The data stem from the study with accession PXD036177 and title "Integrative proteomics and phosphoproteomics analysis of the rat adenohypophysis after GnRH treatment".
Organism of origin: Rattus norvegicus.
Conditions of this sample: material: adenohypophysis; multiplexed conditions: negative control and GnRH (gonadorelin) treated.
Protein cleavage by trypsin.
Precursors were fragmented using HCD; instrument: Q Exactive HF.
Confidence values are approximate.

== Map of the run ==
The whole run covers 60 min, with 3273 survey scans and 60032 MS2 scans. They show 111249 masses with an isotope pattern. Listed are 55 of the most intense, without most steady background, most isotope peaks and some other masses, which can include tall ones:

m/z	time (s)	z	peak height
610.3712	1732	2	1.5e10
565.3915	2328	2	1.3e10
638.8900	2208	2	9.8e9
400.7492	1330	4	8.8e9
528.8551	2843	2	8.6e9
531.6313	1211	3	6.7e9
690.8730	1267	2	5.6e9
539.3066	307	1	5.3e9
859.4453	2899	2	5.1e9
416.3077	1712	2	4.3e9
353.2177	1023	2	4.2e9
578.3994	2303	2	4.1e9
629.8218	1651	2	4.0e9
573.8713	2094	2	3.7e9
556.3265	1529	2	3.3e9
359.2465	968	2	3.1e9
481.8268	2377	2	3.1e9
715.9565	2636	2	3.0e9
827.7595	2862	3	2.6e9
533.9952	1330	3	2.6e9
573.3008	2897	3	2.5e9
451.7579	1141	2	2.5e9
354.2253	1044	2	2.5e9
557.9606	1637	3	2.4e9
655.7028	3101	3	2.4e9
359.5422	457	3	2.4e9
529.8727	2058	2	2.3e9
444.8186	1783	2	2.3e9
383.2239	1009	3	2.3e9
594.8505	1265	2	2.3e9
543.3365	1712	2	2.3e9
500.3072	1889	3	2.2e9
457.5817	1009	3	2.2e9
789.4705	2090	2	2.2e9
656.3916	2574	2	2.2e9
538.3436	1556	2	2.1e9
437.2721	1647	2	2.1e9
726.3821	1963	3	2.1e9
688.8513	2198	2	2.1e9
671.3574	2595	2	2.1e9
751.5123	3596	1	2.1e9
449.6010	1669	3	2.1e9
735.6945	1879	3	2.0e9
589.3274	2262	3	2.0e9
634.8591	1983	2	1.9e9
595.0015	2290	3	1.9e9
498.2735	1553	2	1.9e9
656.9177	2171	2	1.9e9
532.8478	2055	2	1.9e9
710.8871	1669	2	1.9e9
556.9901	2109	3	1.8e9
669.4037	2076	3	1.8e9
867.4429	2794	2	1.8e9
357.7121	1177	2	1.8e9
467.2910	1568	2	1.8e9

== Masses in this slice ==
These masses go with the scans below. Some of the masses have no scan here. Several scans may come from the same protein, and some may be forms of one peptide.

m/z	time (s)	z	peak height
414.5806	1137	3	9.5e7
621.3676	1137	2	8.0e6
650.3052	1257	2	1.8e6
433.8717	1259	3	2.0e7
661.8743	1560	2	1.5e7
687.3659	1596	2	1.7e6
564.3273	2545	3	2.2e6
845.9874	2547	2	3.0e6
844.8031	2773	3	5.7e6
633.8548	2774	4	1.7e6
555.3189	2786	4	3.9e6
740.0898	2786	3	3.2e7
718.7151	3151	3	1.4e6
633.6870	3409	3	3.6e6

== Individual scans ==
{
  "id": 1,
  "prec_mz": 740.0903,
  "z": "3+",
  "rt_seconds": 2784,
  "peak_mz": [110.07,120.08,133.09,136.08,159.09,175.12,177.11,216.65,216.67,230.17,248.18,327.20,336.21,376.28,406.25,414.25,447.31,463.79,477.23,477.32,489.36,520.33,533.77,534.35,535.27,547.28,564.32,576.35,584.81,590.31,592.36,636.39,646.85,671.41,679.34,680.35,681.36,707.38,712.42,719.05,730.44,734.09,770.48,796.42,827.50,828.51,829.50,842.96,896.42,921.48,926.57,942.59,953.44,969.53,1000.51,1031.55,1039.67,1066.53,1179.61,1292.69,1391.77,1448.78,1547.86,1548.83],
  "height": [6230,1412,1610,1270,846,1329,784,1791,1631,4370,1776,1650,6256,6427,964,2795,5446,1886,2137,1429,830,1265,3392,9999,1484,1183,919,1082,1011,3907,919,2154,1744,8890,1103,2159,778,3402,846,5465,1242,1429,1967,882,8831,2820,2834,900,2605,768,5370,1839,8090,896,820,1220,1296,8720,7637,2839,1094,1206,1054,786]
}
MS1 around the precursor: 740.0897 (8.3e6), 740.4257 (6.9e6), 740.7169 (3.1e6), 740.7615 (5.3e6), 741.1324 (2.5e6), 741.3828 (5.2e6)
Peptide: [TMT6plex]-TFSDTDGLLIVGVHSAK[TMT6plex]
Match probability: 99%
Ion assignments: [(376.28, "y_1"), (447.31, "y_2"), (534.35, "y_3"), (671.41, "y_4"), (336.21, "y_4++"), (770.48, "y_5"), (827.50, "y_6"), (414.25, "y_6++"), (926.57, "y_7"), (463.79, "y_7++"), (520.33, "y_8++"), (680.35, "b_4"), (896.42, "b_6"), (953.44, "b_7"), (1066.53, "b_8"), (1179.61, "b_9"), (1292.69, "b_10"), (1391.77, "b_11"), (1448.78, "b_12"), (1547.86, "b_13"), (842.96, "b_14++"), (327.20, "y_4-H2O++"), (734.09, "precursor-H2O+++"), (110.07, "Imm-H"), (120.08, "Imm-F"), (230.17, "cleaved tag")]

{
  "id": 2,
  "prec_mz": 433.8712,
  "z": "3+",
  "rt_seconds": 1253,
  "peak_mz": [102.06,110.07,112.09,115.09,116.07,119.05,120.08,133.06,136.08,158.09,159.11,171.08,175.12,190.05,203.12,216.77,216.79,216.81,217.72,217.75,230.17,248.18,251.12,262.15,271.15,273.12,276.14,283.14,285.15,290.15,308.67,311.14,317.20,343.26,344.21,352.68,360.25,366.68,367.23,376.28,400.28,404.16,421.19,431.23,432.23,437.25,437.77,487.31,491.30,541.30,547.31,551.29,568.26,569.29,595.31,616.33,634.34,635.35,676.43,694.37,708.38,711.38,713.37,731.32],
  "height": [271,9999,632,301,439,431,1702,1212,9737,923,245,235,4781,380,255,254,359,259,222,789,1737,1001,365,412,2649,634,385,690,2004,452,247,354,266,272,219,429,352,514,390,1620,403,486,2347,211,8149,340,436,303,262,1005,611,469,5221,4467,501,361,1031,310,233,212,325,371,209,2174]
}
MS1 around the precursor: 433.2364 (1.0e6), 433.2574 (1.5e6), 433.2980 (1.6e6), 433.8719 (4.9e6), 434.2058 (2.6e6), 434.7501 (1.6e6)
Peptide: [TMT6plex]-SDHYFMDR
Match probability: 99%
Ion assignments: [(175.12, "y_1"), (290.15, "y_2"), (421.19, "y_3"), (568.26, "y_4"), (731.32, "y_5"), (317.20, "b_1"), (432.23, "b_2"), (569.29, "b_3"), (285.15, "b_3++"), (366.68, "b_4++"), (158.09, "y_1-NH3"), (273.12, "y_2-NH3"), (404.16, "y_3-NH3"), (276.14, "b_3-H2O++"), (541.30, "a_3"), (283.14, "YF-CO internal"), (311.14, "YF internal"), (110.07, "Imm-H"), (112.09, "Imm-R-NH3"), (120.08, "Imm-F"), (136.08, "Imm-Y"), (230.17, "cleaved tag")]

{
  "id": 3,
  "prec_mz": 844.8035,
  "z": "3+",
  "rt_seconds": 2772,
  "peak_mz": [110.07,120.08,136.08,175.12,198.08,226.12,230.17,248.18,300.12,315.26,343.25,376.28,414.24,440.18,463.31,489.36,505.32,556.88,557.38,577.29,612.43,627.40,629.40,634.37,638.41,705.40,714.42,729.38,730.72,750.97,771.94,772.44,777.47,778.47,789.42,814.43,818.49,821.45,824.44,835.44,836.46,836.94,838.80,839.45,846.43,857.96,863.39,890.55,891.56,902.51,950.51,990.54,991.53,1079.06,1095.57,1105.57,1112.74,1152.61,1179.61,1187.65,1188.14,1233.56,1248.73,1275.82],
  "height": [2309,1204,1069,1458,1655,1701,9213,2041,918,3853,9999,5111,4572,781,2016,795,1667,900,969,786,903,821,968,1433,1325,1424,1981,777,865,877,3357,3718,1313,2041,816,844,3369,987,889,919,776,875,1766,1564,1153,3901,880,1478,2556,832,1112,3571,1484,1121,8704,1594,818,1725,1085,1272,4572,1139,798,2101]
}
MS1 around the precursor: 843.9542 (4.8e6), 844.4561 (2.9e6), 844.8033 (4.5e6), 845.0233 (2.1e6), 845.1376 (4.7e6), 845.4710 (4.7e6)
Peptide: [TMT6plex]-LPC[Carbamidomethyl]ELLK[TMT6plex]DDGDLAEEK[TMT6plex]
Match probability: 99%
Ion assignments: [(376.28, "y_1"), (505.32, "y_2"), (634.37, "y_3"), (705.40, "y_4"), (818.49, "y_5"), (990.54, "y_7"), (1105.57, "y_8"), (789.42, "y_10++"), (902.51, "y_12++"), (1095.57, "y_15++"), (730.72, "y_15+++"), (343.25, "b_1"), (729.38, "b_4"), (714.42, "b_8++"), (771.94, "b_9++"), (857.96, "b_11++"), (1079.06, "b_15++"), (315.26, "a_1"), (838.80, "precursor-H2O+++"), (230.17, "cleaved tag"), (772.44, "b_9++ iso1")]

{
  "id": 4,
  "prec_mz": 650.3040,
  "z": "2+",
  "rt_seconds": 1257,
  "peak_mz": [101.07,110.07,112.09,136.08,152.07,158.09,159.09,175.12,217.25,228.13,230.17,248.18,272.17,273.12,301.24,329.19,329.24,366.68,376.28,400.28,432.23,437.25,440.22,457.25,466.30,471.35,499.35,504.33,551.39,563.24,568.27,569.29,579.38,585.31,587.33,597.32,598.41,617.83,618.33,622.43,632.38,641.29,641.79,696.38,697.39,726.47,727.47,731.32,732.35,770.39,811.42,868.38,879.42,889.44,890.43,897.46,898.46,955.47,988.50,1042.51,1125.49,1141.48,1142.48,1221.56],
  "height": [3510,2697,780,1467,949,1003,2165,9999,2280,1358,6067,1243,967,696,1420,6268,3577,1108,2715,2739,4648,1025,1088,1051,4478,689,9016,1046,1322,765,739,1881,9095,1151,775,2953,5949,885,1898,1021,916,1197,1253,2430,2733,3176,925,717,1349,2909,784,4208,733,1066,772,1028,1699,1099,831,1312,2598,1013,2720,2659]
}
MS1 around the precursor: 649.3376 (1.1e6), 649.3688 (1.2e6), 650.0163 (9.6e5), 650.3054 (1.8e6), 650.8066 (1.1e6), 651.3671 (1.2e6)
The same neutral mass as scan 2, in a different charge state and at about the same time. Recurring here: that scan's b_2, b_3, b_4++, y_1 and y_5.
Peptide: [TMT6plex]-SDHYFMDR
Match probability: 99%
Ion assignments: [(175.12, "y_1"), (731.32, "y_5"), (868.38, "y_6"), (432.23, "b_2"), (569.29, "b_3"), (732.35, "b_4"), (366.68, "b_4++"), (879.42, "b_5"), (440.22, "b_5++"), (1125.49, "b_7"), (563.24, "b_7++"), (158.09, "y_1-NH3"), (273.12, "y_2-NH3"), (641.29, "precursor-H2O++"), (641.79, "precursor-NH3++"), (110.07, "Imm-H"), (112.09, "Imm-R-NH3"), (136.08, "Imm-Y"), (230.17, "cleaved tag")]

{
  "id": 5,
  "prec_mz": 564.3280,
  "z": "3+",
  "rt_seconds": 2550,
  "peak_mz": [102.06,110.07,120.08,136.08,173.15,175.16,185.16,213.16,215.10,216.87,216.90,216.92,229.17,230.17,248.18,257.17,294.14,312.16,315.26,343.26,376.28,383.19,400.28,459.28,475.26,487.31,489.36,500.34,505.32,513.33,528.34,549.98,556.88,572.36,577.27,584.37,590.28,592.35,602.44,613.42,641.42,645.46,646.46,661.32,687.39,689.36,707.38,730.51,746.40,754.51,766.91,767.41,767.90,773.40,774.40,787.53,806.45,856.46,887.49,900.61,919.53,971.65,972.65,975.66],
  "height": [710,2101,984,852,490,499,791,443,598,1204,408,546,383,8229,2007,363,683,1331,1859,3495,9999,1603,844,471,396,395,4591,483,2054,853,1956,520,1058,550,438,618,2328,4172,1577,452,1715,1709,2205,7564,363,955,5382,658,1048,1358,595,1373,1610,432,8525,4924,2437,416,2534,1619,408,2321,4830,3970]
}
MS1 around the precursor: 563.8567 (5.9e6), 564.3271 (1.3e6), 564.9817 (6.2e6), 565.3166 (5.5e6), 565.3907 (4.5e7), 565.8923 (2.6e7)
Peptide: [TMT6plex]-SAALDGETDLLK[TMT6plex]
Match probability: 90%
Ion assignments: [(376.28, "y_1"), (489.36, "y_2"), (602.44, "y_3"), (459.28, "b_3"), (572.36, "b_4"), (687.39, "b_5"), (102.06, "Imm-E"), (230.17, "cleaved tag")]

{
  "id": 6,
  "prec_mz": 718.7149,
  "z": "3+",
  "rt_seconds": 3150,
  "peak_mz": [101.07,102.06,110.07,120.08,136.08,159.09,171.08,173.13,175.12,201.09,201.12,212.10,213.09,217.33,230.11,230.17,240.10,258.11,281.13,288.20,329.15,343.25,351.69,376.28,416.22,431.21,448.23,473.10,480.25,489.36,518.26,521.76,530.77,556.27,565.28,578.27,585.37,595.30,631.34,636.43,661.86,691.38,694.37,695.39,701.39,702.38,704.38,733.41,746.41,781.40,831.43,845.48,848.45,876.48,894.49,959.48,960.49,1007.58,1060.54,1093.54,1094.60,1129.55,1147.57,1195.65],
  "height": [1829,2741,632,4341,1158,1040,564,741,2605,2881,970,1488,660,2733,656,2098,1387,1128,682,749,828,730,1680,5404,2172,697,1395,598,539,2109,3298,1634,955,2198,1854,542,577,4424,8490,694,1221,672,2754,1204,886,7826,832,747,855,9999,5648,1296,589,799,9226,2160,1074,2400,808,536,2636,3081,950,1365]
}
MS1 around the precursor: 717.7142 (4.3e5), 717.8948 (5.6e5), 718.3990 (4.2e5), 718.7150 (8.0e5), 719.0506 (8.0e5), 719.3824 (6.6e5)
Peptide: [TMT6plex]-C[Carbamidomethyl]GAIAEQTSILSVFC[Carbamidomethyl]LR
Match probability: 99%
Ion assignments: [(175.12, "y_1"), (288.20, "y_2"), (448.23, "y_3"), (595.30, "y_4"), (694.37, "y_5"), (781.40, "y_6"), (894.49, "y_7"), (1007.58, "y_8"), (1094.60, "y_9"), (1195.65, "y_10"), (518.26, "b_3"), (631.34, "b_4"), (702.38, "b_5"), (831.43, "b_6"), (959.48, "b_7"), (1060.54, "b_8"), (1147.57, "b_9"), (431.21, "y_3-NH3"), (578.27, "y_4-NH3"), (876.48, "y_7-H2O"), (1129.55, "b_9-H2O"), (173.13, "SI-CO internal"), (201.09, "AE internal"), (201.12, "SI internal"), (212.10, "QT-H2O internal"), (230.11, "QT internal"), (240.10, "EQ-H2O internal"), (258.11, "EQ internal"), (329.15, "AEQ internal"), (101.07, "Imm-Q"), (102.06, "Imm-E"), (120.08, "Imm-F"), (230.17, "cleaved tag")]

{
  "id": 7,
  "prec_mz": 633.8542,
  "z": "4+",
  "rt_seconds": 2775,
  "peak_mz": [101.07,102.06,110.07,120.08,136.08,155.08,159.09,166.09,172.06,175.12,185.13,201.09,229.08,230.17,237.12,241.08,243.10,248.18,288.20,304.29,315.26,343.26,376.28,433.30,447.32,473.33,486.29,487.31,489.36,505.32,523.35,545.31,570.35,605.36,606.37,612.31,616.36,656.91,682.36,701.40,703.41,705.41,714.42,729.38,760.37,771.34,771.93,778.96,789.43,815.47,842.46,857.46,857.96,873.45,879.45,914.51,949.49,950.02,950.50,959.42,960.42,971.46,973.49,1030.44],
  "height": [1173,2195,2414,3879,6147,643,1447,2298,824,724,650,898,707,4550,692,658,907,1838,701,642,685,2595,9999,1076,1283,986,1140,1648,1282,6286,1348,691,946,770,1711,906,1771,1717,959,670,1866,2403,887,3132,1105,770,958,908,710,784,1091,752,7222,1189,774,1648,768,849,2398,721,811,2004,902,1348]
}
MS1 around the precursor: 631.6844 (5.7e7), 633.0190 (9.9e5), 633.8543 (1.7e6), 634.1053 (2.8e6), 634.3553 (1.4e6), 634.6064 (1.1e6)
Same neutral mass as scan 3, in a different charge state and at about the same time. Recurring here: that scan's b_4, b_8++, b_9++, b_11++, y_1, y_2, y_4 and y_10++.
Peptide: [TMT6plex]-LPC[Carbamidomethyl]ELLK[TMT6plex]DDGDLAEEK[TMT6plex]
Match probability: 99%
Ion assignments: [(376.28, "y_1"), (505.32, "y_2"), (705.41, "y_4"), (789.43, "y_10++"), (343.26, "b_1"), (729.38, "b_4"), (842.46, "b_5"), (656.91, "b_7++"), (714.42, "b_8++"), (771.93, "b_9++"), (857.96, "b_11++"), (914.51, "b_12++"), (950.02, "b_13++"), (487.31, "y_2-H2O"), (616.36, "y_3-H2O"), (315.26, "a_1"), (185.13, "LA internal"), (201.09, "AE internal"), (701.40, "LK[TMT6plex]DD internal"), (102.06, "Imm-E"), (230.17, "cleaved tag")]

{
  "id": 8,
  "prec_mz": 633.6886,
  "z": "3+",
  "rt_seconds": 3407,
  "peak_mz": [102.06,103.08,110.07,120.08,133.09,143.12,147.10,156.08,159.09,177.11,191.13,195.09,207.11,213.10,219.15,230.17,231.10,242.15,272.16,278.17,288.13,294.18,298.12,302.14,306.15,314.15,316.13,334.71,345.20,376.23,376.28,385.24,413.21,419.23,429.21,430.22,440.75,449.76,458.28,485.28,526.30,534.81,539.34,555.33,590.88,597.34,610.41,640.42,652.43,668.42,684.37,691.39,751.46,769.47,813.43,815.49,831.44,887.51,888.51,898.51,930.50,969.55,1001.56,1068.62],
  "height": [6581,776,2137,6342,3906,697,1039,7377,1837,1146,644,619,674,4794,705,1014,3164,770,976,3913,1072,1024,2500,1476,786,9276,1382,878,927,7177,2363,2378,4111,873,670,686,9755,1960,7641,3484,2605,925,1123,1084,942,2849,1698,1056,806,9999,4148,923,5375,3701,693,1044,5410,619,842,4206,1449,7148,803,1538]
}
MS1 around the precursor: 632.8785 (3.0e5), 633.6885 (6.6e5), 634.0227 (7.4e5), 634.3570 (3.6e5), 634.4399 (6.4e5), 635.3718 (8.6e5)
Peptide: [TMT6plex]-DLPITEAVFSALVTGH
Match probability: 99%
Ion assignments: [(156.08, "y_1"), (213.10, "y_2"), (314.15, "y_3"), (413.21, "y_4"), (207.11, "y_4++"), (526.30, "y_5"), (597.34, "y_6"), (684.37, "y_7"), (831.44, "y_8"), (930.50, "y_9"), (345.20, "b_1"), (458.28, "b_2"), (555.33, "b_3"), (668.42, "b_4"), (769.47, "b_5"), (898.51, "b_6"), (969.55, "b_7"), (1068.62, "b_8"), (195.09, "y_2-H2O"), (813.43, "y_8-H2O"), (751.46, "b_5-H2O"), (640.42, "a_4"), (231.10, "TE internal"), (272.16, "SAL internal"), (288.13, "FSA-H2O internal"), (302.14, "TEA internal"), (306.15, "FSA internal"), (419.23, "FSAL internal"), (102.06, "Imm-E"), (110.07, "Imm-H"), (120.08, "Imm-F"), (230.17, "cleaved tag")]

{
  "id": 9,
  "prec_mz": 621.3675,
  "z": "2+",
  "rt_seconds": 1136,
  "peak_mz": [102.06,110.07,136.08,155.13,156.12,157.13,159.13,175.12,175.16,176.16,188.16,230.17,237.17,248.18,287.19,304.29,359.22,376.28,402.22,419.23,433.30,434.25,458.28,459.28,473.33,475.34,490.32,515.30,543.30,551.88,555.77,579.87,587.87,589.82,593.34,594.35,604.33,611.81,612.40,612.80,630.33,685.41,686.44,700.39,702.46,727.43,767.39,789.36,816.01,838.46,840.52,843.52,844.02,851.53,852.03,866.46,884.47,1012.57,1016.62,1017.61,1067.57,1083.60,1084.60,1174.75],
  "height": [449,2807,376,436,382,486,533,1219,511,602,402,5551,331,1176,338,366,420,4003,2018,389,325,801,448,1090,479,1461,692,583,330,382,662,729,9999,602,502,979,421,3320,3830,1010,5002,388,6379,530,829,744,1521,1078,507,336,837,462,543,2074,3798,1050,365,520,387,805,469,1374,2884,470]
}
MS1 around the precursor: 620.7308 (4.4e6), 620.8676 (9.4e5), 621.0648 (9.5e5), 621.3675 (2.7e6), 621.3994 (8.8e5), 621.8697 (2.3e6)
Peptide: [TMT6plex]-GDIDHVK[TMT6plex]
Match probability: 99%
Ion assignments: [(376.28, "y_1"), (475.34, "y_2"), (612.40, "y_3"), (727.43, "y_4"), (840.52, "y_5"), (287.19, "b_1"), (402.22, "b_2"), (515.30, "b_3"), (630.33, "b_4"), (767.39, "b_5"), (866.46, "b_6"), (838.46, "a_6"), (110.07, "Imm-H"), (230.17, "cleaved tag")]

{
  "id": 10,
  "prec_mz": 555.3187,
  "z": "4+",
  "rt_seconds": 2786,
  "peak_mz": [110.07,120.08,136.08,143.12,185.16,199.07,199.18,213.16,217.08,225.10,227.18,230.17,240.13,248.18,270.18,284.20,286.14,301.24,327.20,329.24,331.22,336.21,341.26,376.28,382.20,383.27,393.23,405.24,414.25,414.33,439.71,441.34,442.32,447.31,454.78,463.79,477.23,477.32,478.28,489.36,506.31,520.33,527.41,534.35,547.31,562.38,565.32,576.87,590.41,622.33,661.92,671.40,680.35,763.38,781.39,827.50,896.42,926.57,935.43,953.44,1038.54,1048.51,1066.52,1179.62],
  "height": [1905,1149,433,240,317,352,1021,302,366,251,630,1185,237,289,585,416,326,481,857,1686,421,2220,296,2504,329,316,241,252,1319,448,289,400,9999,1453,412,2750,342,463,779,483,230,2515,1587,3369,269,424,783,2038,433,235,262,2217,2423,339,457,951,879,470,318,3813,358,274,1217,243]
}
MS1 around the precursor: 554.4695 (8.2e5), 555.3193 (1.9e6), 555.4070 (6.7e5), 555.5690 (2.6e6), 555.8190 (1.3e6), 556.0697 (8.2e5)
The same neutral mass as scan 1, in a different charge state and at about the same time. Recurring here: that scan's y_3, y_4, y_4++, y_6, y_6++, y_7, y_7++ and y_8++.
Peptide: [TMT6plex]-TFSDTDGLLIVGVHSAK[TMT6plex]
Match probability: 99%
Ion assignments: [(376.28, "y_1"), (447.31, "y_2"), (534.35, "y_3"), (671.40, "y_4"), (336.21, "y_4++"), (827.50, "y_6"), (414.25, "y_6++"), (926.57, "y_7"), (463.79, "y_7++"), (520.33, "y_8++"), (576.87, "y_9++"), (661.92, "y_11++"), (331.22, "b_1"), (478.28, "b_2"), (565.32, "b_3"), (680.35, "b_4"), (781.39, "b_5"), (896.42, "b_6"), (953.44, "b_7"), (1066.52, "b_8"), (1179.62, "b_9"), (327.20, "y_4-H2O++"), (405.24, "y_6-H2O++"), (454.78, "y_7-H2O++"), (547.31, "b_3-H2O"), (763.38, "b_5-H2O"), (935.43, "b_7-H2O"), (1038.54, "a_8"), (185.16, "IV-CO internal"), (199.07, "DT-H2O internal"), (199.18, "LL-CO internal"), (213.16, "IV internal"), (217.08, "DT internal"), (225.10, "HS internal"), (227.18, "LL internal"), (270.18, "IVG internal"), (284.20, "GLL internal"), (286.14, "DGL internal"), (383.27, "LIVG internal"), (393.23, "VGVH internal"), (110.07, "Imm-H"), (120.08, "Imm-F"), (230.17, "cleaved tag")]

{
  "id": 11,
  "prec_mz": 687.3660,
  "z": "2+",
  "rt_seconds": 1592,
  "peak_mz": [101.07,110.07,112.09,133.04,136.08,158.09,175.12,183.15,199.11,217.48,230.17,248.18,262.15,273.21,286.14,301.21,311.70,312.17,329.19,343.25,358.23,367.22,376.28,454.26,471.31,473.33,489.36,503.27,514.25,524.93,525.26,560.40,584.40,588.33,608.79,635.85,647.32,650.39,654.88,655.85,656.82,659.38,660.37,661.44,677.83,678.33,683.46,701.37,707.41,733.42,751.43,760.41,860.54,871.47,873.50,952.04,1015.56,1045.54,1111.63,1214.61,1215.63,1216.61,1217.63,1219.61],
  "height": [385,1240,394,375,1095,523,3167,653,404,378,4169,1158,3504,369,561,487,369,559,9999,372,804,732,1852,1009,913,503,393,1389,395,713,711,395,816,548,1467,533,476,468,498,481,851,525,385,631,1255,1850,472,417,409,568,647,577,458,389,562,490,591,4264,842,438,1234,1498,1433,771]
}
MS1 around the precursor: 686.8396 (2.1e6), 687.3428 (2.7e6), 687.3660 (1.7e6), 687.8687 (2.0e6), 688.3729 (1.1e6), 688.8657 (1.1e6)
Peptide: [TMT6plex]-ASDGSLLGDPGR
Match probability: 99%
Ion assignments: [(175.12, "y_1"), (329.19, "y_3"), (871.47, "y_9"), (301.21, "b_1"), (503.27, "b_3"), (647.32, "b_5"), (760.41, "b_6"), (873.50, "b_7"), (1045.54, "b_9"), (158.09, "y_1-NH3"), (312.17, "y_3-NH3"), (273.21, "a_1"), (286.14, "LGD internal"), (112.09, "Imm-R-NH3"), (230.17, "cleaved tag")]
Apparently also in the isolation window: [TMT6plex]-QLIVANAGDSR, charge 2, m/z 686.89; its peaks: y_2 262.15, b_2 471.31, b_3 584.40, b_4 683.46, y_10 1015.56, b_9 1111.63

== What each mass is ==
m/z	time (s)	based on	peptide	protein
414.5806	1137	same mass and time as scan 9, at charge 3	[TMT6plex]-GDIDHVK[TMT6plex]	Lrpprc
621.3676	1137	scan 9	[TMT6plex]-GDIDHVK[TMT6plex]	Lrpprc
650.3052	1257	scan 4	[TMT6plex]-SDHYFMDR	Lrpprc
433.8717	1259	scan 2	[TMT6plex]-SDHYFMDR	Lrpprc
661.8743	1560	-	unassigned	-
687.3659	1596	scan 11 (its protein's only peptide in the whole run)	[TMT6plex]-ASDGSLLGDPGR	Kcnip3 (rests on one peptide)
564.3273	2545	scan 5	[TMT6plex]-SAALDGETDLLK[TMT6plex]	Zfyve16
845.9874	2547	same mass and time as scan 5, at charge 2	[TMT6plex]-SAALDGETDLLK[TMT6plex]	Zfyve16
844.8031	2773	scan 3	[TMT6plex]-LPC[Carbamidomethyl]ELLK[TMT6plex]DDGDLAEEK[TMT6plex]	Zfyve16
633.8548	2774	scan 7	[TMT6plex]-LPC[Carbamidomethyl]ELLK[TMT6plex]DDGDLAEEK[TMT6plex]	Zfyve16
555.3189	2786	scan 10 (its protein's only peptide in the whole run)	[TMT6plex]-TFSDTDGLLIVGVHSAK[TMT6plex]	Nhlrc2 (rests on one peptide)
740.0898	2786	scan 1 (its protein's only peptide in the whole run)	[TMT6plex]-TFSDTDGLLIVGVHSAK[TMT6plex]	Nhlrc2 (rests on one peptide)
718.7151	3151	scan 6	[TMT6plex]-C[Carbamidomethyl]GAIAEQTSILSVFC[Carbamidomethyl]LR	Lrpprc
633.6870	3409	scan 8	[TMT6plex]-DLPITEAVFSALVTGH	Lrpprc

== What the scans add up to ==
- Scans 2, 4, 6, 8 and 9: 4 peptides of Leucine-rich PPR motif-containing protein, mitochondrial (Lrpprc, Q5SGE0). These scans cover residues 226-241, 280-286, 295-302 and 1275-1291 of its 1392 residues.
- Scans 3, 5 and 7: 2 peptides of Zinc finger FYVE domain-containing protein 16 (Zfyve16, D4ADF6). These scans cover residues 276-291 and 432-443 of its 1547 residues.